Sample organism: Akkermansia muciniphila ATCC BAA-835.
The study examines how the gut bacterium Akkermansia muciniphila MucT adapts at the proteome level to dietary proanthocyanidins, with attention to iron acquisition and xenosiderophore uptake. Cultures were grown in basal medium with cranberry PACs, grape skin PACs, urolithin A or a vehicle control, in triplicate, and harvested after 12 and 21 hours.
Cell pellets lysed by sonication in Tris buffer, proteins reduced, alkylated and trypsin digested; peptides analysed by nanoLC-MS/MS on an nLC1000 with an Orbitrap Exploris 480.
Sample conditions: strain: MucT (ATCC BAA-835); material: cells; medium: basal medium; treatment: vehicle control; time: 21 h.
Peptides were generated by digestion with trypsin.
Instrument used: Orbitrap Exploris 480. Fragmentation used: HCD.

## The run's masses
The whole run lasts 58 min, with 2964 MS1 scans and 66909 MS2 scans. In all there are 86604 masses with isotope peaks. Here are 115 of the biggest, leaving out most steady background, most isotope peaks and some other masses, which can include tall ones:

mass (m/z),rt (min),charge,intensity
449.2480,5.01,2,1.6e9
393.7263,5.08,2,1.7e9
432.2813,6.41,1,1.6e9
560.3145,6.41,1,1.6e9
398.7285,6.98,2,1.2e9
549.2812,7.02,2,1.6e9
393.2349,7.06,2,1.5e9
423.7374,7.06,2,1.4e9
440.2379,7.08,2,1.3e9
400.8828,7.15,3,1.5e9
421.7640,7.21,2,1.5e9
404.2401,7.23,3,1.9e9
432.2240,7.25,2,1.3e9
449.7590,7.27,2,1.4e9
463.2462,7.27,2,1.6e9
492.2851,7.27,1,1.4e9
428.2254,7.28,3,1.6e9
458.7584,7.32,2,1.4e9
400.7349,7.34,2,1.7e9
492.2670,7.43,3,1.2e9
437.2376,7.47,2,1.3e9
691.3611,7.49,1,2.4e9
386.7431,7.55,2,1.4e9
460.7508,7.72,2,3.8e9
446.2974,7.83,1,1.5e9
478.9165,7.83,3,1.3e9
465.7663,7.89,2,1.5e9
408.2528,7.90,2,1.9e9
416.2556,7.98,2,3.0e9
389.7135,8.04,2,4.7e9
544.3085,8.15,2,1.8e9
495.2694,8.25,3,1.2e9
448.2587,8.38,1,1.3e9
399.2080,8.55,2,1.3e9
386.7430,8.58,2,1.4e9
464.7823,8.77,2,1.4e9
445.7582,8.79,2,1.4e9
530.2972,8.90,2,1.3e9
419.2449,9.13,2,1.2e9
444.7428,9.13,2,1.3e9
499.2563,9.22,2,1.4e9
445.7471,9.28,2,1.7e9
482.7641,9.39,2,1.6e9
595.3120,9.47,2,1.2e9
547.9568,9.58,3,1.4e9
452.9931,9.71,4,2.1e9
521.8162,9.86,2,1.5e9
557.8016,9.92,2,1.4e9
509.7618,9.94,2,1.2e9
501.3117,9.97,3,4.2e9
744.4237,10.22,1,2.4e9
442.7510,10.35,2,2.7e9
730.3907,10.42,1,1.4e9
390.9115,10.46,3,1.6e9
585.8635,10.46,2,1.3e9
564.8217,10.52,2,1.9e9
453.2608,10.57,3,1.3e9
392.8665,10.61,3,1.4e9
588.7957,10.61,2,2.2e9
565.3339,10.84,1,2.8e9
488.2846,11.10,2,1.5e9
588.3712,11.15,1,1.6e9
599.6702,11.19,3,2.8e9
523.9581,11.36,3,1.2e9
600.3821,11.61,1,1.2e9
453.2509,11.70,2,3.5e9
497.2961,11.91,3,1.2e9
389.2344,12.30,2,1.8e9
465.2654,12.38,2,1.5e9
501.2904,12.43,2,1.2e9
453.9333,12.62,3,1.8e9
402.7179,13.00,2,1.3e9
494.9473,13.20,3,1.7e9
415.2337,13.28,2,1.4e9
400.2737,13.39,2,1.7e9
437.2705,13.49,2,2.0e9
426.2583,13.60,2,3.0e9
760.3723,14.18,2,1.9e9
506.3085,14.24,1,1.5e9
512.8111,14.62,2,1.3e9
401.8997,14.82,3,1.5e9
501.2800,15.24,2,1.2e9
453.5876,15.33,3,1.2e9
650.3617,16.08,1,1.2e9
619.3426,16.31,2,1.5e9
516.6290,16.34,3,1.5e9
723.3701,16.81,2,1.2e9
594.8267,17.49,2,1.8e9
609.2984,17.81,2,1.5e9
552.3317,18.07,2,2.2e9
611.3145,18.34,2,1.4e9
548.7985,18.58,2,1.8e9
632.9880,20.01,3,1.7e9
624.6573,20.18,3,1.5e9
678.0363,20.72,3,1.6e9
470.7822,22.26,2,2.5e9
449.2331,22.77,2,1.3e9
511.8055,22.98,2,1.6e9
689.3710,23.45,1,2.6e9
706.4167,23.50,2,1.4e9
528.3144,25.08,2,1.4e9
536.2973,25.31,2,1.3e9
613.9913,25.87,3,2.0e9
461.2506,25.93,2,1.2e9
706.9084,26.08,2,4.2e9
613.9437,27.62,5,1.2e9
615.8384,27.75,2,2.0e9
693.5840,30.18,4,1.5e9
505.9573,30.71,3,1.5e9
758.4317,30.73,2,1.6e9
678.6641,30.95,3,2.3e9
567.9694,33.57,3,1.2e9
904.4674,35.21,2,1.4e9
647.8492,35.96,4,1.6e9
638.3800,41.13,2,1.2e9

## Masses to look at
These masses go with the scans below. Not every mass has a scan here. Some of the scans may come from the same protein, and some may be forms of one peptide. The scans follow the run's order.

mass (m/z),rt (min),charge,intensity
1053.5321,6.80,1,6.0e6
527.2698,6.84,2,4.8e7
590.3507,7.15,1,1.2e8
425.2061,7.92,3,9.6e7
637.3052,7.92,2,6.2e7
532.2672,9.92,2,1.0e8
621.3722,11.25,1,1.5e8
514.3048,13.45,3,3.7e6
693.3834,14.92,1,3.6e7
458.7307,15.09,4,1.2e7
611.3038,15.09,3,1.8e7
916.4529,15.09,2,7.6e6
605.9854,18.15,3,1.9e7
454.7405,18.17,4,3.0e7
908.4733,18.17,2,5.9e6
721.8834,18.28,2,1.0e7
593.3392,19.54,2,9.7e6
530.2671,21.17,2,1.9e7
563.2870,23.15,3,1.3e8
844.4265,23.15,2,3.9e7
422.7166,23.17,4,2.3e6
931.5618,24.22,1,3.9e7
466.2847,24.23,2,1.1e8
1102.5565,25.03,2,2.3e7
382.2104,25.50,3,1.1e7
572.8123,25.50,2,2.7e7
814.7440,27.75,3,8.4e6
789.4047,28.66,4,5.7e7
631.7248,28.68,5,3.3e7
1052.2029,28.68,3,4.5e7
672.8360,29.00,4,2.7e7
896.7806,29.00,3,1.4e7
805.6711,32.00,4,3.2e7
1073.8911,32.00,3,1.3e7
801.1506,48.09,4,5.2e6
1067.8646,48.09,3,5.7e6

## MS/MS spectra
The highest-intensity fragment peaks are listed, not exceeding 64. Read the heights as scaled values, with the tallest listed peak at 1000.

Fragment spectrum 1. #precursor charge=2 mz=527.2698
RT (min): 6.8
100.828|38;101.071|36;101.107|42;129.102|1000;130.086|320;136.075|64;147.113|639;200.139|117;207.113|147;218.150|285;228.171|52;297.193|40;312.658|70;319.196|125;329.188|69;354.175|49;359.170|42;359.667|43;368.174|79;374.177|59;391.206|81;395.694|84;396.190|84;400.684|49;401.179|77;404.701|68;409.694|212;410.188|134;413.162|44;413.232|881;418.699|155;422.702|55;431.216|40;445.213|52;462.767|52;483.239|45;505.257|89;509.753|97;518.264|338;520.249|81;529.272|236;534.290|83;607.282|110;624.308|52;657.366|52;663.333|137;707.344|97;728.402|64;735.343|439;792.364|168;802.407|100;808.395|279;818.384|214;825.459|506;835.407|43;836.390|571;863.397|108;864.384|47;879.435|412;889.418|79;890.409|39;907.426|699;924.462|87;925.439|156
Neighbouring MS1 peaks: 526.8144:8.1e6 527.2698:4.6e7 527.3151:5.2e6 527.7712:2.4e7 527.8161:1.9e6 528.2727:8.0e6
What each peak is: y1 +K 147.113; y2 +A 218.150; y3 +T 319.196; y5 +SQ 534.290; y6 +E 663.333; b3 +AYR 391.206; b4 +E 520.249; b5 +S 607.282; b6 +Q 735.343; b6^2+ 368.174; b7 +T 836.390; b7^2+ 418.699; b8 +A 907.426; y1-18 129.102; y1-17 130.086; y2-18 200.139; y7-17 802.407; y8-17^2+ 483.239; b6-18^2+ 359.170; b7-18 818.384; b7-18^2+ 409.694; b7-17^2+ 410.188; b8-18 889.418; b8-17 890.409; b8-18^2+ 445.213; a2 207.113; a6 707.344; a7 808.395; a8 879.435; precursor-18^2+ 518.264; Imm-Q 101.071; Imm-K 101.107; Imm-Y 136.075
Leading candidate: AYRESQTAK
Confidence: 0.99
Source protein: Peptidase M16 domain protein (Amuc_0576, B2UPD6)
Probably co-isolated: KVPAKPEQR, 2+, precursor 526.81. Ions: b2 228.171; y4 529.272; y5 657.366; y6 728.402; y7 825.459

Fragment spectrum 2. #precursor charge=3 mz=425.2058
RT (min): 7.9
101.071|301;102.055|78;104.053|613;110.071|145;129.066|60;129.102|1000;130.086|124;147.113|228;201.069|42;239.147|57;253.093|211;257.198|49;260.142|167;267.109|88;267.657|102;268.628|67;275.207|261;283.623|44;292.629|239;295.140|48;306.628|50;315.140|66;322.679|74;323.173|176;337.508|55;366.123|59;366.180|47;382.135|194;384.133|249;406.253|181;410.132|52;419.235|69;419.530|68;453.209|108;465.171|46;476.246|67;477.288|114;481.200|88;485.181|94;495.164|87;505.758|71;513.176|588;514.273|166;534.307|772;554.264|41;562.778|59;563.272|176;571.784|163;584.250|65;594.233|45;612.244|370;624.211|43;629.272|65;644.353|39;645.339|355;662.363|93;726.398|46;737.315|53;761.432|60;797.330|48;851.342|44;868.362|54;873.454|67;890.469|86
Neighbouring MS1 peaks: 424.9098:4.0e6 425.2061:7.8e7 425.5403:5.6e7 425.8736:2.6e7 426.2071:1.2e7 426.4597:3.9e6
What each peak is: y1 +K 147.113; y2 +K 275.207; y3 +M 406.253; y4 +A 477.288; y4^2+ 239.147; y5 +G 534.307; y5^2+ 267.657; y6 +Q 662.363; y7 +V 761.432; y8 +E 890.469; y9^2+ +H 514.273; y10^2+ +D 571.784; b3 +MDH 384.133; b4 +E 513.176; b5 +V 612.244; b5^2+ 306.628; b7 +QG 797.330; b8 +A 868.362; y1-18 129.102; y1-17 130.086; y2-18 257.198; y6-17 645.339; y6-17^2+ 323.173; y8-17 873.454; y9-17^2+ 505.758; y10-18^2+ 562.778; y10-17^2+ 563.272; b3-18 366.123; b4-18 495.164; b5-18 594.233; b8-17 851.342; a4 485.181; a5 584.250; precursor-17^3+ 419.530; int(GA) 129.066; int(DH) 253.093; int(MK) 260.142; int(HE) 267.109; int(HEV) 366.180; int(DHE) 382.135; Imm-Q 101.071; Imm-E 102.055; Imm-M 104.053; Imm-H 110.071
Leading candidate: MDHEVQGAMKK
Confidence: 0.99
Source protein: Peptidase M16 domain protein (Amuc_0576, B2UPD6)

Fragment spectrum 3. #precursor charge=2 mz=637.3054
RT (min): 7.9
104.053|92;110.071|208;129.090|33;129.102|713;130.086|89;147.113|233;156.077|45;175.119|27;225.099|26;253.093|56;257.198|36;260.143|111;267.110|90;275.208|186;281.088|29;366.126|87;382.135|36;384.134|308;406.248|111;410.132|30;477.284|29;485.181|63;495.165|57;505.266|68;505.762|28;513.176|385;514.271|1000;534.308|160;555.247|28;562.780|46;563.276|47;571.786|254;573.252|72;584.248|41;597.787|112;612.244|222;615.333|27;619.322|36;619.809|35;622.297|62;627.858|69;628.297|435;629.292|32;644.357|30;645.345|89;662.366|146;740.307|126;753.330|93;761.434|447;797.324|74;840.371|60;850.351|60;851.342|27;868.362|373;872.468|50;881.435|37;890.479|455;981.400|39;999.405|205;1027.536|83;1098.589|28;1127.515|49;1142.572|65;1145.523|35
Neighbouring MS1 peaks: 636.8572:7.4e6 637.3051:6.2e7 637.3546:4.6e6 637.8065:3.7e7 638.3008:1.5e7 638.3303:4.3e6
Same neutral mass as scan 2, at another charge and at about the same time. The peaks in common include scan 2's y3, y4, y5, y6, y7, y8, y9^2+ and y10^2+.
What each peak is: y1 +K 147.113; y2 +K 275.208; y3 +M 406.248; y4 +A 477.284; y5 +G 534.308; y6 +Q 662.366; y7 +V 761.434; y8 +E 890.479; y9 +H 1027.536; y9^2+ 514.271; y10 +D 1142.572; y10^2+ 571.786; b3 +MDH 384.134; b4 +E 513.176; b5 +V 612.244; b6 +Q 740.307; b7 +G 797.324; b8 +A 868.362; b9 +M 999.405; y1-18 129.102; y1-17 130.086; y2-18 257.198; y6-17 645.345; y8-18 872.468; y9-18^2+ 505.266; y9-17^2+ 505.762; y10-18^2+ 562.780; y10-17^2+ 563.276; b3-18 366.126; b4-18 495.165; b8-18 850.351; b8-17 851.342; b9-18 981.400; b10-18^2+ 555.247; a4 485.181; a5 584.248; a8 840.371; precursor-18^2+ 628.297; int(DH-28) 225.099; int(DH) 253.093; int(MK) 260.143; int(HE) 267.110; int(DHE) 382.135; Imm-M 104.053; Imm-H 110.071
Leading candidate: MDHEVQGAMKK
Confidence: 0.99
Source protein: Peptidase M16 domain protein (Amuc_0576, B2UPD6)

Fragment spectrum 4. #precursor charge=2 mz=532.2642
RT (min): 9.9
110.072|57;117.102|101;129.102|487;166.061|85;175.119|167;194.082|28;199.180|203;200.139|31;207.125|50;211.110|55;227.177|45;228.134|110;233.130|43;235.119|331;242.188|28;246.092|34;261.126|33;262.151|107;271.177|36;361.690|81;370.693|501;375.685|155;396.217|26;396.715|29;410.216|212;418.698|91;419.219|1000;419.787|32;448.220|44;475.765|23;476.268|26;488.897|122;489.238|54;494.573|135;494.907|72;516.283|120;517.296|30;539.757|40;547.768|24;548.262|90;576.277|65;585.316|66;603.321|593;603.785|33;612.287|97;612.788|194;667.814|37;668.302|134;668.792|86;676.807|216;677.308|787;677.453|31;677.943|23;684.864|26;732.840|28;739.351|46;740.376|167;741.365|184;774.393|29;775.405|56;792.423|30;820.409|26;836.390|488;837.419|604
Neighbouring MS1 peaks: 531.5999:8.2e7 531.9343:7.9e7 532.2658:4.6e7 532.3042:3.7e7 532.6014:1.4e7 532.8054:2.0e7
What each peak is: y1 +R 175.119; y2 +S 262.151; y4 +AD 448.220; y5 +Q 576.277; y7 +PY 836.390; y7^2+ 418.698; b2 +VQ 228.134; b2-17 211.110; a2 200.139
Leading candidate: VQPYQADSR
Confidence: 0.90
Source protein: Peptidase M16 domain protein (Amuc_0576, B2UPD6)

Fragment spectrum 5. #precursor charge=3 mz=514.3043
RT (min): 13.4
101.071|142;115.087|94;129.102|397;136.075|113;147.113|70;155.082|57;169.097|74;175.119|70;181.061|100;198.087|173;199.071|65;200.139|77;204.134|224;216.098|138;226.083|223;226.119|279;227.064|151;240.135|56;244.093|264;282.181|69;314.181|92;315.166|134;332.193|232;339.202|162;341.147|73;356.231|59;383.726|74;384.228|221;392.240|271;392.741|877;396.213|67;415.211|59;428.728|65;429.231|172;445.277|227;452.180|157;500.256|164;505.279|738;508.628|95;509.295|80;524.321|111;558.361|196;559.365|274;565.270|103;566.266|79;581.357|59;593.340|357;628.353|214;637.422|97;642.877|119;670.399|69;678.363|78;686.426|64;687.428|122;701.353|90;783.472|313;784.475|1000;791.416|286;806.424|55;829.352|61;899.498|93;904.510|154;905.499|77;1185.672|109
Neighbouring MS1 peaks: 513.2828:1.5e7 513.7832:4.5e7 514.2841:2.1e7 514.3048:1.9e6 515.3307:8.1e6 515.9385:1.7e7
What each peak is: y1 +R 175.119; y4 +NNP 500.256; y5 +K 628.353; y6 +Y 791.416; y6^2+ 396.213; y7 +L 904.510; y8^2+ +I 509.295; y10 +PA 1185.672; y10^2+ 593.340; y11^2+ +V 642.877; b3 +KQV 356.231; b5 +PA 524.321; b2-17 240.135; b3-17 339.202; precursor-17^3+ 508.628; int(PAI) 282.181; int(PAILYK) 686.426; Imm-Q 101.071; Imm-Y 136.075
Leading candidate: KQVPAILYKNNPR
Confidence: 0.99
Source protein: Peptidase M16 domain protein (Amuc_0576, B2UPD6)
Probably co-isolated: QDPQLIQGK, 2+, precursor 513.78. Ions: y1 147.113; y2 204.134; b2 244.093; y3 332.193; b3 341.147; y4 445.277; y5 558.361; y7 783.472

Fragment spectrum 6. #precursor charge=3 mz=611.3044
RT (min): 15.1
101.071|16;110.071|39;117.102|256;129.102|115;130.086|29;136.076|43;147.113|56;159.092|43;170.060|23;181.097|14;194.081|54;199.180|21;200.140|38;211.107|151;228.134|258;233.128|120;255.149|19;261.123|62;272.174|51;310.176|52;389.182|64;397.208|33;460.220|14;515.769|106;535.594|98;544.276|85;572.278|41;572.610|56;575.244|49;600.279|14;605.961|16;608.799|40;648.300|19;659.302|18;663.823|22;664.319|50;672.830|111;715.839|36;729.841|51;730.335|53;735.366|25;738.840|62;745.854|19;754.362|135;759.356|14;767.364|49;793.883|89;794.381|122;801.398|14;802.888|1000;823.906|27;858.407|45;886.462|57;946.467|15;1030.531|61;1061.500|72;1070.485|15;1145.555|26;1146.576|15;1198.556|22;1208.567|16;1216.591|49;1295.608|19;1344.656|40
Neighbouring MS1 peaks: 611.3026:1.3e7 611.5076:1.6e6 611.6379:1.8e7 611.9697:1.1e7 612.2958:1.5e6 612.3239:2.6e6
Against scan 4, this peptide measures about 768.38 Da heavier. Shared peaks include that scan's b2. Shifted by that mass, divided by the ion's charge: that scan's y2 to 1030.531 (y8 here), y4 to 1216.591 (y10 here), y5 to 1344.656 (y11 here), y7^2+ to 802.888 (y13^2+ here).
What each peak is: y1 +K 147.113; y2 +Y 310.176; y3 +S 397.208; y4 +F 544.276; y5 +D 659.302; y8 +SRK 1030.531; y8^2+ 515.769; y9 +D 1145.555; y10 +A 1216.591; y10^2+ 608.799; y11 +Q 1344.656; y11^2+ 672.830; y12^2+ +Y 754.362; y13^2+ +P 802.888; y13^3+ 535.594; b2 +VQ 228.134; y1-18 129.102; y1-17 130.086; y11-18^2+ 663.823; y11-17^2+ 664.319; y12-17^2+ 745.854; y13-18^2+ 793.883; y13-17^2+ 794.381; y14-17^2+ 858.407; b2-17 211.107; a2 200.140; int(PY-28) 233.128; int(PY) 261.123; int(QPY) 389.182; int(PYQA) 460.220; int(PYQAD) 575.244; Imm-Q 101.071; Imm-Y 136.076
Leading candidate: VQPYQADSRKDFSYK
Confidence: 0.99
Source protein: Peptidase M16 domain protein (Amuc_0576, B2UPD6)

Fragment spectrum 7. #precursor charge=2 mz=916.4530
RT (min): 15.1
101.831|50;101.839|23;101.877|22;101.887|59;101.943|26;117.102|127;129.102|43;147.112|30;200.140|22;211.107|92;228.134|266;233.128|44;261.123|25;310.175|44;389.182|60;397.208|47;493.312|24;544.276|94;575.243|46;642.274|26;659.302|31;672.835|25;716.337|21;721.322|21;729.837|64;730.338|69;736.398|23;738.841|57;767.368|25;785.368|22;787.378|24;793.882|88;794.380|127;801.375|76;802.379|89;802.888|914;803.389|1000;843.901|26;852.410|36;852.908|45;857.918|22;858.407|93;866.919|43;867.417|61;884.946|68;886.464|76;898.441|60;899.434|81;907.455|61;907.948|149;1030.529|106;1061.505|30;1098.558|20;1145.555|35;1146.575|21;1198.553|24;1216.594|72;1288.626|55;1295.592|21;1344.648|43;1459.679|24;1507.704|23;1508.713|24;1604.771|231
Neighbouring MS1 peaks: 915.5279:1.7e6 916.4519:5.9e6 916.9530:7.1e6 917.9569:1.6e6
The same neutral mass as scan 6, in a different charge state and at about the same time. Recurring here: that scan's y4, y5, y8, y9, y10, y11, y11^2+ and y13^2+.
What each peak is: y1 +K 147.112; y2 +Y 310.175; y3 +S 397.208; y4 +F 544.276; y5 +D 659.302; y8 +SRK 1030.529; y9 +D 1145.555; y10 +A 1216.594; y11 +Q 1344.648; y11^2+ 672.835; y12 +Y 1507.704; y13 +P 1604.771; y13^2+ 802.888; y14^2+ +Q 866.919; b2 +VQ 228.134; b7 802.379; b11 1288.626; y1-18 129.102; y5-17 642.274; y13-18^2+ 793.882; y13-17^2+ 794.380; y14-18^2+ 857.918; y14-17^2+ 858.407; b2-17 211.107; a2 200.140; precursor-18^2+ 907.455; precursor-17^2+ 907.948; int(PY-28) 233.128; int(PY) 261.123; int(QPY) 389.182; int(PYQAD) 575.243; y13^2+ isotope 803.389; y14^2+ isotope 867.417; y12 isotope 1508.713
Leading candidate: VQPYQADSRKDFSYK
Confidence: 0.99
Source protein: Peptidase M16 domain protein (Amuc_0576, B2UPD6)

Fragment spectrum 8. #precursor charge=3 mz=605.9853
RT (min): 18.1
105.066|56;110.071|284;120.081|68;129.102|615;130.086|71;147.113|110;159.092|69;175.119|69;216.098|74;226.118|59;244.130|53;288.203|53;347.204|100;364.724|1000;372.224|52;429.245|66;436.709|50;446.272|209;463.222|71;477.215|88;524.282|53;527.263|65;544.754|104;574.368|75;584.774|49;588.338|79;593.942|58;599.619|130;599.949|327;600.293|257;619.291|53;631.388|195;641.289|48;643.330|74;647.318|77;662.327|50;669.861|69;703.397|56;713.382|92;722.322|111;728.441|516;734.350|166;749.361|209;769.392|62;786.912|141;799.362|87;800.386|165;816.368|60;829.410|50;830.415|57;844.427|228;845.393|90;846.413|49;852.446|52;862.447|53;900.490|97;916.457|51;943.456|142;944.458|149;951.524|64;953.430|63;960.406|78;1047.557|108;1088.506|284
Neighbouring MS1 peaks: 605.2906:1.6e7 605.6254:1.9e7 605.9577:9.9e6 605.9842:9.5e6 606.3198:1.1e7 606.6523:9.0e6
What each peak is: y1 +R 175.119; y3 +TA 347.204; y4 +V 446.272; y5 +K 574.368; y6 +G 631.388; y7 +P 728.441; y7^2+ 364.724; y9 +GD 900.490; y10 +F 1047.557; y10^2+ 524.282; y12^2+ +YK 669.861; y13^2+ +S 713.382; y14^2+ +F 786.912; y15^2+ +D 844.427; b2 +KD 244.130; b5 +FSY 641.289; b6 +K 769.392; b7 +F 916.457; b9 +GD 1088.506; b9^2+ 544.754; y4-17 429.245; b2-18 226.118; b10-17^2+ 584.774; Imm-F 120.081
Leading candidate: KDFSYKFGDPGKVTAR
Confidence: 0.99
Source protein: Peptidase M16 domain protein (Amuc_0576, B2UPD6)
Probably co-isolated: RQPFGGWNHSSMGPGAK, 3+, precursor 605.29. Ions: y1 147.113; y4 372.224; b6 643.330; y7 647.318; y8 734.350; b7 829.410; b8 943.456

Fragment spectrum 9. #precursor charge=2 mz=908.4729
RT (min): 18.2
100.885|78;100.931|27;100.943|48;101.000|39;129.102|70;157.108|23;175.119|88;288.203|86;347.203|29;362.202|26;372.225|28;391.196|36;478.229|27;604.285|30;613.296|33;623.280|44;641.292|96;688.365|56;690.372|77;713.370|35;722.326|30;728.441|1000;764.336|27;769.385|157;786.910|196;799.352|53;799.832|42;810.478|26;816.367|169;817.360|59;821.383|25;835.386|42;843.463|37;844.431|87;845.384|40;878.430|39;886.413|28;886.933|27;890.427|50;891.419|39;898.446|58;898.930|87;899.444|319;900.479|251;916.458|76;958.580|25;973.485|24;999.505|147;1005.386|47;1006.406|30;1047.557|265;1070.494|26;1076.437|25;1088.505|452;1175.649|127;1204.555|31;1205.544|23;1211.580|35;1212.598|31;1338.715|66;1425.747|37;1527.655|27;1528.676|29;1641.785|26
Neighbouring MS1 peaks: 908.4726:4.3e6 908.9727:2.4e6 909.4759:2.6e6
Same neutral mass as scan 8, in a different charge state and at about the same time. Recurring here: scan 8's y1, y3, y7, y9, y10, y13^2+, y14^2+ and y15^2+.
What each peak is: y1 +R 175.119; y3 +TA 347.203; y7 728.441; y8 +D 843.463; y9 +G 900.479; y10 +F 1047.557; y11 +K 1175.649; y12 +Y 1338.715; y13 +S 1425.747; y13^2+ 713.370; y14^2+ +F 786.910; y15^2+ +D 844.431; b3 +KDF 391.196; b4 +S 478.229; b5 +Y 641.292; b6 +K 769.385; b7 +F 916.458; b8 +G 973.485; b9 +D 1088.505; y1-18 157.108; b5-18 623.280; b7-18 898.446; b9-18 1070.494; a5 613.296
Leading candidate: KDFSYKFGDPGKVTAR
Confidence: 0.99
Source protein: Peptidase M16 domain protein (Amuc_0576, B2UPD6)

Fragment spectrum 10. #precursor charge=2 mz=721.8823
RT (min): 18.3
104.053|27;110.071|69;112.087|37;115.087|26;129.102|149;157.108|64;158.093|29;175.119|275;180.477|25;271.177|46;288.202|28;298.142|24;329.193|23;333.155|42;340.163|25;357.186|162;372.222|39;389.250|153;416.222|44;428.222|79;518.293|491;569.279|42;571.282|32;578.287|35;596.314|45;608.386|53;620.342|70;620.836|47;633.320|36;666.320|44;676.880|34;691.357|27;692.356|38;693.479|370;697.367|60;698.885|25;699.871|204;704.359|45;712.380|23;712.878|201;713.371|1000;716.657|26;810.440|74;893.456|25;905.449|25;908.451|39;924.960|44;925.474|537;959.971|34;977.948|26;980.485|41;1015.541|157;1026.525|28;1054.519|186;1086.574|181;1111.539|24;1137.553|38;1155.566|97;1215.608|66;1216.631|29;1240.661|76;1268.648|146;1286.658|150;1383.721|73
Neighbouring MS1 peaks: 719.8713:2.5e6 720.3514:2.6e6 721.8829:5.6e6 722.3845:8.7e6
What each peak is: y1 +R 175.119; y2 +L 288.202; y3 +T 389.250; y4 +E 518.293; y5 +D 633.320; y9 1015.541; y10 +A 1086.574; y11 +E 1215.608; y12 +A 1286.658; b3 +RAE 357.186; b4 +A 428.222; b6 +PA 596.314; b7 +T 697.367; b8 +L 810.440; b9 +D 925.474; b10 +E 1054.519; b11 +T 1155.566; b11^2+ 578.287; b12 +L 1268.648; y1-18 157.108; y1-17 158.093; y2-17 271.177; y3-17 372.222; b3-17 340.163; b9-17 908.451; b11-18 1137.553; b11-18^2+ 569.279; a3 329.193; a10 1026.525; precursor-18^2+ 712.878; precursor-17^2+ 713.371; int(EAP) 298.142; Imm-R-17 112.087
Leading candidate: RAEAPATLDETLR
Confidence: 0.99
Source protein: Peptidase M16 domain protein (Amuc_0576, B2UPD6)

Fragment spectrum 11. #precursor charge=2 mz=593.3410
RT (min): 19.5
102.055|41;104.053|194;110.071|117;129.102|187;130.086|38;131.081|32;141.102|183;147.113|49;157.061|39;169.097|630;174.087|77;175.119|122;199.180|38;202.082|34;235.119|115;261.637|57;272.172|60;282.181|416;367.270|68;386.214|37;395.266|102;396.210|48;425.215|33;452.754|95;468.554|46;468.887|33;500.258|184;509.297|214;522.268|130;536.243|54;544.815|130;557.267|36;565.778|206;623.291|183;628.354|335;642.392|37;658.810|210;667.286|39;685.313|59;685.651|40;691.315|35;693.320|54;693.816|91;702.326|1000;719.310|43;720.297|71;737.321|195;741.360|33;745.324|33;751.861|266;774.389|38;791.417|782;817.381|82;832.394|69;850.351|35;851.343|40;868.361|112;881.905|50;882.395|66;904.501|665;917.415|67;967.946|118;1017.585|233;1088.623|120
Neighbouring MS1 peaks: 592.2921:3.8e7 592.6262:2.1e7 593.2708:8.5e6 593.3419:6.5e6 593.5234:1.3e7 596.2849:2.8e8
Against scan 5, this peptide measures about 355.22 Da lighter. The peaks in common include scan 5's y1, y4, y5, y6, y6^2+, y7 and y8^2+. Moved by the same mass: scan 5's b5 to 169.097 (b2 here).
What each peak is: y1 +R 175.119; y2 +P 272.172; y3 +N 386.214; y4 +N 500.258; y5 +K 628.354; y6 +Y 791.417; y6^2+ 396.210; y7 +L 904.501; y7^2+ 452.754; y8 +I 1017.585; y8^2+ 509.297; y9 +A 1088.623; y9^2+ 544.815; b2 +PA 169.097; b3 +I 282.181; b4 +L 395.266; y6-17 774.389; a2 141.102; a4 367.270
Leading candidate: PAILYKNNPR
Confidence: 0.99
Source protein: Peptidase M16 domain protein (Amuc_0576, B2UPD6)

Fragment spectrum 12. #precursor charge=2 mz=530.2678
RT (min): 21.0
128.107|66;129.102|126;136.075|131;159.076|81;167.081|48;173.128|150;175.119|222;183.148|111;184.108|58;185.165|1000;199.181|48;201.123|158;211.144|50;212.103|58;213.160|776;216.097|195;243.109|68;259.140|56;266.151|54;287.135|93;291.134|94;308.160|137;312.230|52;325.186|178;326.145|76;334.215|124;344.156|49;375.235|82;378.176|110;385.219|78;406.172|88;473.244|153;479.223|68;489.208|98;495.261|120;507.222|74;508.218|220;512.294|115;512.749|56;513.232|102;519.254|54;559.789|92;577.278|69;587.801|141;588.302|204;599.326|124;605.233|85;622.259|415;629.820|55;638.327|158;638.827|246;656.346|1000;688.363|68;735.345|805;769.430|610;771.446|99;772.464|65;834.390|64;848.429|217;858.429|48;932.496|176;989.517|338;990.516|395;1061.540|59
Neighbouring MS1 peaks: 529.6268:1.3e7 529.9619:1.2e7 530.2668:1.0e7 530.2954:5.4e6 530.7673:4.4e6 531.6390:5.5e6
What each peak is: y1 +R 175.119; y4 +SMD 508.218; y5 +N 622.259; y6 +L 735.345; y7 +I 848.429; y8^2+ +P 473.244; b2 +NP 212.103; b3 +I 325.186; y5-17 605.233; b3-17 308.160; a2 184.108
Leading candidate: NPILNSMDR
Confidence: 0.99
Source protein: Peptidase M16 domain protein (Amuc_0576, B2UPD6)
Probably co-isolated: VLVTGGAGYIGSHTVR, 3+, precursor 529.63. Ions: b2 213.160; b3 312.230; y3 375.235; y4 512.294; y5 599.326; y6 656.346; y7 769.430; y8 932.496; y9 989.517

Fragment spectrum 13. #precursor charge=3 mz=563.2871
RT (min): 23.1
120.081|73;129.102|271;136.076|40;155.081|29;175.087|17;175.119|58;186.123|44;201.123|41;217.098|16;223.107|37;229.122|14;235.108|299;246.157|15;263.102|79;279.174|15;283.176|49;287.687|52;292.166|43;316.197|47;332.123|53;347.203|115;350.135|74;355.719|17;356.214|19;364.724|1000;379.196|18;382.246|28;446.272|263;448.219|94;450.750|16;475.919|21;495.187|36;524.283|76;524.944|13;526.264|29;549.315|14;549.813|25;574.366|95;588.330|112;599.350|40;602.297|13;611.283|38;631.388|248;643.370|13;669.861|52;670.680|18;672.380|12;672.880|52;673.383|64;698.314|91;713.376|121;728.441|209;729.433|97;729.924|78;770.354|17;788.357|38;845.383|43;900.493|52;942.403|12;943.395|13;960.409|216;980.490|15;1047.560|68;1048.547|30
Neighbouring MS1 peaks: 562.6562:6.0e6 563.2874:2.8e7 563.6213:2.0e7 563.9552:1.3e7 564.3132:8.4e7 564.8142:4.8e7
Relative to scan 9, this peptide measures about 128.09 Da lighter. Shared peaks include scan 9's y1, y3, y7, y9, y10 and y13^2+. Shifted by that mass: scan 9's b3 to 263.102 (b2 here), b4 to 350.135 (b3 here), b7 to 788.357 (b6 here), b8 to 845.383 (b7 here), b9 to 960.409 (b8 here).
What each peak is: y1 +R 175.119; y2 +A 246.157; y3 +T 347.203; y4 +V 446.272; y5 +K 574.366; y5^2+ 287.687; y6 +G 631.388; y6^2+ 316.197; y7 +P 728.441; y7^2+ 364.724; y9 +GD 900.493; y9^2+ 450.750; y10 +F 1047.560; y10^2+ 524.283; y11^2+ +K 588.330; y12^2+ +Y 669.861; y13^2+ +S 713.376; y13^3+ 475.919; y14^3+ +F 524.944; b2 +DF 263.102; b3 +S 350.135; b6 +YKF 788.357; b7 +G 845.383; b8 +D 960.409; y5-17^2+ 279.174; y7-18^2+ 355.719; y7-17^2+ 356.214; b3-18 332.123; b4-18 495.187; b6-18 770.354; b8-18 942.403; a2 235.108; int(PG) 155.081; int(GK) 186.123; int(VT) 201.123; int(PGK) 283.176; int(YK) 292.166; int(SYK) 379.196; int(PGKV) 382.246; int(KFGD) 448.219; int(FSYK) 526.264; Imm-F 120.081; Imm-Y 136.076
Leading candidate: DFSYKFGDPGKVTAR
Confidence: 0.99
Source protein: Peptidase M16 domain protein (Amuc_0576, B2UPD6)

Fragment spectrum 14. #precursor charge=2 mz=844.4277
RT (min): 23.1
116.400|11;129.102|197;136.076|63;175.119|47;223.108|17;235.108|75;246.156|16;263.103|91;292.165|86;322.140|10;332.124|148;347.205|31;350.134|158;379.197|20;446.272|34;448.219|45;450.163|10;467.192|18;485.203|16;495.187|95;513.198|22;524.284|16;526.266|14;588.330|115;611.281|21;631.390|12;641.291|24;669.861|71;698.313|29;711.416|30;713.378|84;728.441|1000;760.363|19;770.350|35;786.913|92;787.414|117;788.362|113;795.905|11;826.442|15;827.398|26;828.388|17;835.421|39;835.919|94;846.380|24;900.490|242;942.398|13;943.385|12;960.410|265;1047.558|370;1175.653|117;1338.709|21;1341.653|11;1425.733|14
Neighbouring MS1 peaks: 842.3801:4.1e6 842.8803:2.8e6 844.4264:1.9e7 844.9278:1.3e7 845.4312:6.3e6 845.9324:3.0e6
The same neutral mass as scan 13, in a different charge state and at about the same time. Shared peaks include scan 13's y6, y7, y9, y10, y10^2+, y11^2+, y12^2+ and y13^2+.
What each peak is: y1 +R 175.119; y2 +A 246.156; y3 +T 347.205; y4 +V 446.272; y6 +GK 631.390; y7 +P 728.441; y9 +GD 900.490; y10 +F 1047.558; y10^2+ 524.284; y11 +K 1175.653; y11^2+ 588.330; y12 +Y 1338.709; y12^2+ 669.861; y13^2+ +S 713.378; y14^2+ +F 786.913; b2 +DF 263.103; b3 +S 350.134; b4 +Y 513.198; b5 +K 641.291; b6 +F 788.362; b8 +GD 960.410; b12 1341.653; y7-17 711.416; y8-17 826.442; b3-18 332.124; b4-18 495.187; b6-18 770.350; b8-18 942.398; b8-17 943.385; a2 235.108; a3 322.140; a4 485.203; a6 760.363; precursor-18^2+ 835.421; precursor-17^2+ 835.919; int(YK) 292.165; int(SYK) 379.197; int(KFGD) 448.219; int(FSYK) 526.266; Imm-Y 136.076; y14^2+ isotope 787.414
Leading candidate: DFSYKFGDPGKVTAR
Confidence: 0.99
Source protein: Peptidase M16 domain protein (Amuc_0576, B2UPD6)

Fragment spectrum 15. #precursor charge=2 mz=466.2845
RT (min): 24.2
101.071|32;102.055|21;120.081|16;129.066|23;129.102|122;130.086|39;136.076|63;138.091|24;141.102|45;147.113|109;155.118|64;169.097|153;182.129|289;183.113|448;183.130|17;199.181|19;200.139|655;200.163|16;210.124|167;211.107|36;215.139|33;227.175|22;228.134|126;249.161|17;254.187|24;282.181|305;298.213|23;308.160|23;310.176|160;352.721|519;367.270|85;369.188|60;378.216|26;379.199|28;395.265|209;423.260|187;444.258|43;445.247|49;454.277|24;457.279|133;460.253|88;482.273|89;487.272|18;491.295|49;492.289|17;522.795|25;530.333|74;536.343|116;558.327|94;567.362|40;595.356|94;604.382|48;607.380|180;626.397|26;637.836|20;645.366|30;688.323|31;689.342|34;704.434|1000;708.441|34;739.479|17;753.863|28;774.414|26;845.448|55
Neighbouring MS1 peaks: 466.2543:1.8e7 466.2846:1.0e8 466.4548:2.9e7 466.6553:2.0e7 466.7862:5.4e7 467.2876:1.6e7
What each peak is: y1 +K 147.113; y2 +Y 310.176; y3 +L 423.260; y4 +I 536.343; y5 +A 607.380; y6 +P 704.434; y6^2+ 352.721; b2 +QV 228.134; y1-18 129.102; y1-17 130.086; b2-18 210.124; b2-17 211.107; b3-17 308.160; b4-18 378.216; b4-17 379.199; b5-18 491.295; b6-18 604.382; a1 101.071; a2 200.139; precursor-18^2+ 457.279; int(PA-28) 141.102; int(PA) 169.097; int(IL-28) 199.181; int(IL) 227.175; int(PAI) 282.181; int(AIL) 298.213; int(PAIL) 395.265; int(PAILY) 558.327; Imm-Y 136.076
Leading candidate: QVPAILYK
Confidence: 0.99
Source protein: Peptidase M16 domain protein (Amuc_0576, B2UPD6)
Probably co-isolated: PRDIIILECTEAKAEGKPTSR, 5+, precursor 466.25. Ions: b3 369.188; y4 460.253; b4 482.273; b5 595.356; y6 645.366; b6 708.441; y7 774.414; y8 845.448

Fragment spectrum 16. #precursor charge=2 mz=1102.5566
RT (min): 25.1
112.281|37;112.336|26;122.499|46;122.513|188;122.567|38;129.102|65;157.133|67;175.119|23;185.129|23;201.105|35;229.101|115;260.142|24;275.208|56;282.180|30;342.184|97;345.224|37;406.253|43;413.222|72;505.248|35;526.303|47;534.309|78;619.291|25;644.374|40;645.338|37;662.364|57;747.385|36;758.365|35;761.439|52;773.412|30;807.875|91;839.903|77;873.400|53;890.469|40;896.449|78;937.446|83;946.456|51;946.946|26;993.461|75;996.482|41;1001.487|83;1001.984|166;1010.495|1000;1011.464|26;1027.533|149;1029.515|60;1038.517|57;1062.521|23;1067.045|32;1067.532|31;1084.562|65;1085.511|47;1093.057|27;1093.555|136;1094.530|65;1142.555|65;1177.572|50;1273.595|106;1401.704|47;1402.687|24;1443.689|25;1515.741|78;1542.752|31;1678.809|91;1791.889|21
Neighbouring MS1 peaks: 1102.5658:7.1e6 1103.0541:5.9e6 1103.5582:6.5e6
Relative to scan 3, the neutral mass is about 930.50 Da heavier. Shared peaks include scan 3's y2, y3, y5, y6, y7, y8, y9 and y10. Moved by the same mass: that scan's b4 to 1443.689 (b12 here), b5 to 1542.752 (b13 here).
What each peak is: y2 +KK 275.208; y3 +M 406.253; y5 +GA 534.309; y6 +Q 662.364; y7 +V 761.439; y8 +E 890.469; y9 +H 1027.533; y10 +D 1142.555; y11 +M 1273.595; y12 +K 1401.704; y13 +N 1515.741; y13^2+ 758.365; y14 +Y 1678.809; y14^2+ 839.903; y15 +I 1791.889; y15^2+ 896.449; y17^2+ +PM 1010.495; y18^2+ +I 1067.045; b2 +AI 185.129; b3 +P 282.180; b4 +M 413.222; b5 +I 526.303; b10 1177.572; b12 +HE 1443.689; b13 +V 1542.752; b18^2+ 1029.515; y1-18 129.102; y6-17 645.338; y17-18^2+ 1001.487; y17-17^2+ 1001.984; a2 157.133; precursor-18^2+ 1093.555; int(PM-28) 201.105; int(PM) 229.101; int(KM) 260.142; int(IPM) 342.184; int(PMIY) 505.248; int(PMIYN) 619.291; int(PMIYNK) 747.385
Leading candidate: AIPMIYNKMDHEVQGAMKK
Confidence: 0.99
Source protein: Peptidase M16 domain protein (Amuc_0576, B2UPD6)

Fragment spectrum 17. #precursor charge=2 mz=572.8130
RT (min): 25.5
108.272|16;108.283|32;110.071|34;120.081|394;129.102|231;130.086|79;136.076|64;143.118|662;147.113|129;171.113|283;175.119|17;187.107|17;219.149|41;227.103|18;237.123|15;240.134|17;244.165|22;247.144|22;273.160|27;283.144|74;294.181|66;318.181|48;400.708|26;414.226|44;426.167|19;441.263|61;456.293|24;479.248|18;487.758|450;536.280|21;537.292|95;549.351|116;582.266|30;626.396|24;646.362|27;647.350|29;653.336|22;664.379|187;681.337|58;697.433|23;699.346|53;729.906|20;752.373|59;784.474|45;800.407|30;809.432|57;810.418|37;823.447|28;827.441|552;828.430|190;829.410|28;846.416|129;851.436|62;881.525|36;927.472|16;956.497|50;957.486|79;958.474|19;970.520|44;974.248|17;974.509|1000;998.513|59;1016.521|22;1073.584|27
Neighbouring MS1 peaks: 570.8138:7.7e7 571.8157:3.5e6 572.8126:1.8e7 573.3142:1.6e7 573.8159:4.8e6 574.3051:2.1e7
What each peak is: y1 +K 147.113; y2 +F 294.181; y4 +RV 549.351; y5 +D 664.379; y6 +Y 827.441; y6^2+ 414.226; y7 +F 974.509; y7^2+ 487.758; y8 +V 1073.584; y8^2+ 537.292; b2 +AV 171.113; b3 +F 318.181; b6 +YDR 752.373; b7 +V 851.436; b8 +F 998.513; y1-18 129.102; y1-17 130.086; y5-18 646.362; y5-17 647.350; y6-18 809.432; y6-17 810.418; y7-18 956.497; y7-17 957.486; y7-17^2+ 479.248; a2 143.118; a7 823.447; a8 970.520; int(VF-28) 219.149; int(VF) 247.144; int(FYD) 426.167; int(FYDR) 582.266; Imm-F 120.081; Imm-Y 136.076
Leading candidate: AVFYDRVFK
Confidence: 0.99
Source protein: Peptidase M16 domain protein (Amuc_0576, B2UPD6)
Probably co-isolated: YTPSAGLPALR, 2+, precursor 573.32. Ions: y1 175.119; y4 456.293; y6 626.396; y7 697.433; y9 881.525

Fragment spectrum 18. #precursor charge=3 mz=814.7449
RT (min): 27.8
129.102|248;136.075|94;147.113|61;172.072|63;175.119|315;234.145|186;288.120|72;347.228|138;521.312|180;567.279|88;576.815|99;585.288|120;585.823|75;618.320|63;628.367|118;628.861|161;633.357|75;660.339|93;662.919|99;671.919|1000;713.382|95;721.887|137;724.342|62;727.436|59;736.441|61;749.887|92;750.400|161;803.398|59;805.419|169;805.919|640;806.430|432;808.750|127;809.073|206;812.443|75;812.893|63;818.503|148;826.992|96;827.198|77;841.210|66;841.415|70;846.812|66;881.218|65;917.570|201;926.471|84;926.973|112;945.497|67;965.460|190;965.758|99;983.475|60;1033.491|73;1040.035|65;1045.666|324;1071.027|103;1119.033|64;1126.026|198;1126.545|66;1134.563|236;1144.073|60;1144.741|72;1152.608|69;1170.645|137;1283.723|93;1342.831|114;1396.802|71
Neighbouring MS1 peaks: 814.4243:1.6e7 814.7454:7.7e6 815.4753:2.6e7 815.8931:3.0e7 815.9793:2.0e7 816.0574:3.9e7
What each peak is: y1 +R 175.119; y8 945.497; y12^2+ 721.887; b2 +GN 172.072; b20^2+ 1134.563; y12-17^2+ 713.382; y18-17^2+ 1071.027; b20-17^2+ 1126.026; precursor-18^3+ 808.750; precursor-17^3+ 809.073
Leading candidate: GNITQEELDRARNPILNSMDR
Confidence: 0.60
Source protein: Peptidase M16 domain protein (Amuc_0576, B2UPD6), if the peptide is right
Probably co-isolated: TGEPTVKVSGLTILSK, 2+, precursor 815.48. Ions: y1 147.113; y2 234.145; b3 288.120; y3 347.228; b6 585.288; y8 818.503; y9 917.570; y10 1045.666; y11 1144.741; b12 1170.645; b13 1283.723; y13 1342.831; b14 1396.802

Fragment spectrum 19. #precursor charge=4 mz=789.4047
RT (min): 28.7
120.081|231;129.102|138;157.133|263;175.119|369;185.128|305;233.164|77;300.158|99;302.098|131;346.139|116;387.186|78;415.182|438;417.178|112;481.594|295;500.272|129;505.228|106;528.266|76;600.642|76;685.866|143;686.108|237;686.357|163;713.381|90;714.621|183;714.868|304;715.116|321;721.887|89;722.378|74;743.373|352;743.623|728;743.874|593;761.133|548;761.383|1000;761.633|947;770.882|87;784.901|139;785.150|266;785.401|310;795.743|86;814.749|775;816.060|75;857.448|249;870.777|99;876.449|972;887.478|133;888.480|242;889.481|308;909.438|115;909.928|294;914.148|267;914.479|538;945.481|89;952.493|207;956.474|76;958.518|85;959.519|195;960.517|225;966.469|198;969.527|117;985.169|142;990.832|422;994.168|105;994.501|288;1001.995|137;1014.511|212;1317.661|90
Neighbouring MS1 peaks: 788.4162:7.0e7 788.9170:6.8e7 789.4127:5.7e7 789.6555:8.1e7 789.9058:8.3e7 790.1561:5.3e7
What each peak is: y1 +R 175.119; y8 945.481; y12^2+ 721.887; y12^3+ 481.594; y15^3+ +ELD 600.642; y17^3+ +QE 686.357; y20^3+ +NIT 795.743; y21^3+ +G 814.749; y22^3+ +K 857.448; y23^3+ +G 876.449; y24^3+ +L 914.148; y25^3+ +D 952.493; y25^4+ 714.621; y26^3+ +D 990.832; y26^4+ 743.373; y27^3+ +A 1014.511; y27^4+ 761.133; b2 +IA 185.128; b3 +D 300.158; b4 +D 415.182; b5 +L 528.266; b7 +GK 713.381; b27^3+ 994.168; y13-17^2+ 770.882; y16-17^2+ 956.474; a2 157.133; a4 387.186; a5 500.272; precursor-18^4+ 784.901; precursor-17^4+ 785.150; int(ADD) 302.098; y25^4+ isotope 714.868; y25^4+ 2nd isotope 715.116; y26^4+ isotope 743.623; y26^4+ 2nd isotope 743.874; y27^4+ isotope 761.383; y27^4+ 2nd isotope 761.633; precursor-17^4+ isotope 785.401; y24^3+ isotope 914.479; b27^3+ isotope 994.501
Leading candidate: IADDLGKGNITQEELDRARNPILNSMDR
Confidence: 0.90
Source protein: Peptidase M16 domain protein (Amuc_0576, B2UPD6)

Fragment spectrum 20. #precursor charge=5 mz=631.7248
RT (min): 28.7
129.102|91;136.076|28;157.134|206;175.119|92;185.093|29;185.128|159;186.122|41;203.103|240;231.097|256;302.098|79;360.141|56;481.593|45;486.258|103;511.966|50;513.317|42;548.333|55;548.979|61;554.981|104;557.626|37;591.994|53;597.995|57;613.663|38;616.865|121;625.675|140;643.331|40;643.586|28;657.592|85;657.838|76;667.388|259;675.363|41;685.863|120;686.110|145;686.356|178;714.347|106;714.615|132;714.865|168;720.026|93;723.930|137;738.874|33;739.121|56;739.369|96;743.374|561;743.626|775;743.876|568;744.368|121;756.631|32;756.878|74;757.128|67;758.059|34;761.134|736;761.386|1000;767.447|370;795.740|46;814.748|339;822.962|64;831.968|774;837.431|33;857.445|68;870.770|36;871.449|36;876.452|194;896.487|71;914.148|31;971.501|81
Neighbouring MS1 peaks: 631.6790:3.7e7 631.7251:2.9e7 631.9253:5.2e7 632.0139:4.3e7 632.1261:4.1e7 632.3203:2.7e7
Same neutral mass as scan 19, at another charge and at about the same time. Shared peaks include that scan's y1, y12^3+, y17^3+, y20^3+, y21^3+, y22^3+, y23^3+ and y24^3+.
What each peak is: y1 +R 175.119; y12^3+ 481.593; y14^3+ +LD 557.626; y17^3+ +QEE 686.356; y18^3+ +T 720.026; y20^3+ +NI 795.740; y21^3+ +G 814.748; y22^3+ +K 857.445; y23^3+ +G 876.452; y24^3+ +L 914.148; b2 +IA 185.128; a2 157.134
Leading candidate: IADDLGKGNITQEELDRARNPILNSMDR
Confidence: 0.90
Source protein: Peptidase M16 domain protein (Amuc_0576, B2UPD6)

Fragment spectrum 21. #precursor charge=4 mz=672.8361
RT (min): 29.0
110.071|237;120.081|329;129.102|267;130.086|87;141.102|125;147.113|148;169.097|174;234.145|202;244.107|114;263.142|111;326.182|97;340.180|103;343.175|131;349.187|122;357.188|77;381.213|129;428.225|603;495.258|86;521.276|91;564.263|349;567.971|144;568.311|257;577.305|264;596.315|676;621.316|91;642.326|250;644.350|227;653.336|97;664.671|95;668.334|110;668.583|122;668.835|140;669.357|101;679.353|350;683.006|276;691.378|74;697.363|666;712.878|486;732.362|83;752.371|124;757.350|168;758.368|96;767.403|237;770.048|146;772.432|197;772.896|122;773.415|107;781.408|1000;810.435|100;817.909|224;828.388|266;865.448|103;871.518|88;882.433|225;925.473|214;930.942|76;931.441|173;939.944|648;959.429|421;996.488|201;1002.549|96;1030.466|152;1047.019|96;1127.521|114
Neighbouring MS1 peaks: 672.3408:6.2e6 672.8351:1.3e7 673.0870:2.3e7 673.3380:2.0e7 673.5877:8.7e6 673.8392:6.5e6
Compared with scan 10, the neutral mass is about 1245.57 Da heavier. The peaks in common include that scan's b3, b4, b6, b7 and b9.
What each peak is: y1 +K 147.113; y2 +S 234.145; y3 +F 381.213; y4 +N 495.258; y5 +F 642.326; y6 +D 757.350; y7 +A 828.388; y8 +M 959.429; y9 +A 1030.466; y10 +P 1127.521; y10^2+ 564.263; y14^2+ 817.909; y15^2+ +E 882.433; y16^2+ +D 939.944; y17^2+ +L 996.488; y18^2+ +T 1047.019; b3 +RAE 357.188; b4 +A 428.225; b5^2+ +P 263.142; b6 +A 596.315; b7 +T 697.363; b7^2+ 349.187; b9 +LD 925.473; b13^2+ 712.878; b14^2+ +H 781.408; b14^3+ 521.276; b16^2+ +PA 865.448; b16^3+ 577.305; b19^3+ +MAD 683.006; b21^3+ +FN 770.048; y1-18 129.102; y1-17 130.086; y16-18^2+ 930.942; b7-18 679.353; b7-18^2+ 340.180; b14-17^2+ 772.896; precursor-18^4+ 668.334; precursor-17^4+ 668.583; int(AP-28) 141.102; int(AP) 169.097; Imm-H 110.071; Imm-F 120.081; precursor-17^4+ isotope 668.835
Leading candidate: RAEAPATLDETLRHPAMADFNFSK
Confidence: 0.99
Source protein: Peptidase M16 domain protein (Amuc_0576, B2UPD6)

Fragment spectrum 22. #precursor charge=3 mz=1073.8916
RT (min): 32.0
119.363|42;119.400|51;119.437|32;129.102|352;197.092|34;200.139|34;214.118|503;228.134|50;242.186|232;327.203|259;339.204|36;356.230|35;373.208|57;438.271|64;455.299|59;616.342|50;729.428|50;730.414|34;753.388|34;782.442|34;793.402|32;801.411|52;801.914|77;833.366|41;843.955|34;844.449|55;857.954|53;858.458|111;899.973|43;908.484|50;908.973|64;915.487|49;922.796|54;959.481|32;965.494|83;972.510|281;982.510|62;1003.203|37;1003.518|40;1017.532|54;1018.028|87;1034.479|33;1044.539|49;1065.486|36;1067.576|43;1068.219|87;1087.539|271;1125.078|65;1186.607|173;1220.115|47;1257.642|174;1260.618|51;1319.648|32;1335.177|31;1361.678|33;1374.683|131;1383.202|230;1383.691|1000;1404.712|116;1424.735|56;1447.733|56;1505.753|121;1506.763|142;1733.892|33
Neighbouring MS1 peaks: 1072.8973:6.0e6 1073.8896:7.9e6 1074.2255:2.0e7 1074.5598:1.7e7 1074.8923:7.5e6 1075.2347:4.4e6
What each peak is: y3 +PEK 373.208; y5 +SR 616.342; y6 +L 729.428; y8 +GE 915.487; y9 +G 972.510; y10 +D 1087.539; y11 +V 1186.607; y12 +A 1257.642; y13 +F 1404.712; y14 +T 1505.753; y14^2+ 753.388; b2 +VN 214.118; b3 +L 327.203; b4 +K 455.299; b7 +PTE 782.442; b9 +FD 1044.539; b12 +KDS 1374.683; b14^2+ +IN 801.411; b15^2+ +I 857.954; b16^2+ +T 908.484; b18^2+ +FA 1017.532; y1-18 129.102; b2-17 197.092; b4-17 438.271; b16-17^2+ 899.973; precursor-17^3+ 1068.219; int(NL-28) 200.139; int(NL) 228.134; int(LK) 242.186; int(NLK) 356.230; b14^2+ isotope 801.914; b18^2+ isotope 1018.028; y14 isotope 1506.763
Leading candidate: VNLKPTEFDKDSINITFAVDGGELSRPEK
Confidence: 0.99
Source protein: Peptidase M16 domain protein (Amuc_0576, B2UPD6)

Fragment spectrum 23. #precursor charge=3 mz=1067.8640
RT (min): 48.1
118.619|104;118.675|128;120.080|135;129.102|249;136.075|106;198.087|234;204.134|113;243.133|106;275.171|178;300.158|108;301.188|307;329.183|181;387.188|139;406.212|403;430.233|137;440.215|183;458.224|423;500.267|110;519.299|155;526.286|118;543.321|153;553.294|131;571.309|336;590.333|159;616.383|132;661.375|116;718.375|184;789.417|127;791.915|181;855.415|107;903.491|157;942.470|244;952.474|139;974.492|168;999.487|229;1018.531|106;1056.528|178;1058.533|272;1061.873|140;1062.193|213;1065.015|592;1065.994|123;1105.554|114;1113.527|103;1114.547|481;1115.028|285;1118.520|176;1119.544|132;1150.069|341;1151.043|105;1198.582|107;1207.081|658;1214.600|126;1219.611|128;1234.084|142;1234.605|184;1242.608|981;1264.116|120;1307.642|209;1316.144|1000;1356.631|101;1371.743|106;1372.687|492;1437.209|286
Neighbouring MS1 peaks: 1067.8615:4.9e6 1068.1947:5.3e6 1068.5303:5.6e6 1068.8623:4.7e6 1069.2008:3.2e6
What each peak is: y2 +GK 204.134; y3 +A 275.171; y4 +M 406.212; y5 +I 519.299; y6 +A 590.333; y7 +A 661.375; y9 +EL 903.491; y10 +D 1018.531; y12 +SN 1219.611; y19^2+ 942.470; y20^2+ +N 999.487; y21^2+ +M 1065.015; y22^2+ +V 1114.547; y23^2+ +A 1150.069; y24^2+ +N 1207.081; y25^2+ +A 1242.608; y26^2+ +F 1316.144; y27^2+ +L 1372.687; y28^2+ +E 1437.209; b4 329.183; b5 +E 458.224; b6 +L 571.309; b7 +F 718.375; b8 +A 789.417; b10 +NA 974.492; y1-18 129.102; y22-18^2+ 1105.554; y24-17^2+ 1198.582; y25-17^2+ 1234.084; y26-17^2+ 1307.642; b3-18 198.087; b5-18 440.215; b6-18 553.294; b11-17 1056.528; a4 301.188; a5 430.233; precursor-18^3+ 1061.873; precursor-17^3+ 1062.193; int(LE) 243.133; int(GLE) 300.158; int(SGLE) 387.188; Imm-F 120.080
Leading candidate: ASGLELFANAVMNGGGLKDHSNDELAAIMAGK
Confidence: 0.99
Source protein: Peptidase M16 domain protein (Amuc_0576, B2UPD6)

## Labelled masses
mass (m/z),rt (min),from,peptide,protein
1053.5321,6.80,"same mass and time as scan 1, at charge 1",AYRESQTAK,Peptidase M16 domain protein (B2UPD6)
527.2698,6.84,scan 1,AYRESQTAK,Peptidase M16 domain protein (B2UPD6)
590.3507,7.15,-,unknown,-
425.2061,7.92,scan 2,MDHEVQGAMKK,Peptidase M16 domain protein (B2UPD6)
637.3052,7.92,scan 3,MDHEVQGAMKK,Peptidase M16 domain protein (B2UPD6)
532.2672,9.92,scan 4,VQPYQADSR,Peptidase M16 domain protein (B2UPD6)
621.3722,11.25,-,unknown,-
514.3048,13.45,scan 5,KQVPAILYKNNPR,Peptidase M16 domain protein (B2UPD6)
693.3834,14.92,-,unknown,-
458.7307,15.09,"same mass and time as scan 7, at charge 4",VQPYQADSRKDFSYK,Peptidase M16 domain protein (B2UPD6)
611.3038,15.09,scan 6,VQPYQADSRKDFSYK,Peptidase M16 domain protein (B2UPD6)
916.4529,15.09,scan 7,VQPYQADSRKDFSYK,Peptidase M16 domain protein (B2UPD6)
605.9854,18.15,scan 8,KDFSYKFGDPGKVTAR,Peptidase M16 domain protein (B2UPD6)
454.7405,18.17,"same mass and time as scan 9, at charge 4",KDFSYKFGDPGKVTAR,Peptidase M16 domain protein (B2UPD6)
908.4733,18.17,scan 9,KDFSYKFGDPGKVTAR,Peptidase M16 domain protein (B2UPD6)
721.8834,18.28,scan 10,RAEAPATLDETLR,Peptidase M16 domain protein (B2UPD6)
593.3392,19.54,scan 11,PAILYKNNPR,Peptidase M16 domain protein (B2UPD6)
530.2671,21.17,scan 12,NPILNSMDR,Peptidase M16 domain protein (B2UPD6)
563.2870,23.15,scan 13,DFSYKFGDPGKVTAR,Peptidase M16 domain protein (B2UPD6)
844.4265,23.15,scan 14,DFSYKFGDPGKVTAR,Peptidase M16 domain protein (B2UPD6)
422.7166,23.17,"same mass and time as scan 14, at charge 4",DFSYKFGDPGKVTAR,Peptidase M16 domain protein (B2UPD6)
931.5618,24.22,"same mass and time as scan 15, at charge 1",QVPAILYK,Peptidase M16 domain protein (B2UPD6)
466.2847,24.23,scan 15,QVPAILYK,Peptidase M16 domain protein (B2UPD6)
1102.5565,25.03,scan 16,AIPMIYNKMDHEVQGAMKK,Peptidase M16 domain protein (B2UPD6)
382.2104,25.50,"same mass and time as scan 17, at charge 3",AVFYDRVFK,Peptidase M16 domain protein (B2UPD6)
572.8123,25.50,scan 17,AVFYDRVFK,Peptidase M16 domain protein (B2UPD6)
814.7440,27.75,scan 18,GNITQEELDRARNPILNSMDR (uncertain),"Peptidase M16 domain protein (B2UPD6), if the peptide is right"
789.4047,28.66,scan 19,IADDLGKGNITQEELDRARNPILNSMDR,Peptidase M16 domain protein (B2UPD6)
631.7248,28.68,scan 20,IADDLGKGNITQEELDRARNPILNSMDR,Peptidase M16 domain protein (B2UPD6)
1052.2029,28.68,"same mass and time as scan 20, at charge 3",IADDLGKGNITQEELDRARNPILNSMDR,Peptidase M16 domain protein (B2UPD6)
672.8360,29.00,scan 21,RAEAPATLDETLRHPAMADFNFSK,Peptidase M16 domain protein (B2UPD6)
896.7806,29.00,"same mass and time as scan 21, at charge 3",RAEAPATLDETLRHPAMADFNFSK,Peptidase M16 domain protein (B2UPD6)
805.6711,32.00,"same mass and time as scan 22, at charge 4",VNLKPTEFDKDSINITFAVDGGELSRPEK,Peptidase M16 domain protein (B2UPD6)
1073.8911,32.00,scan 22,VNLKPTEFDKDSINITFAVDGGELSRPEK,Peptidase M16 domain protein (B2UPD6)
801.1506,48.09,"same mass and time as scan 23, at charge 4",ASGLELFANAVMNGGGLKDHSNDELAAIMAGK,Peptidase M16 domain protein (B2UPD6)
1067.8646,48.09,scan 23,ASGLELFANAVMNGGGLKDHSNDELAAIMAGK,Peptidase M16 domain protein (B2UPD6)

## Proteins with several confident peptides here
- Scans 1, 2, 3, 4, 5, 6, 7, 8, 9, 10, 11, 12, 13, 14, 15, 16, 17, 19, 20, 21, 22 and 23: 17 peptides of Peptidase M16 domain protein (Amuc_0576, B2UPD6). These scans cover residues 456-489, 508-568, 619-649, 706-729, 765-773 and 822-849 of its 1442 residues. Scan 18 may belong here too.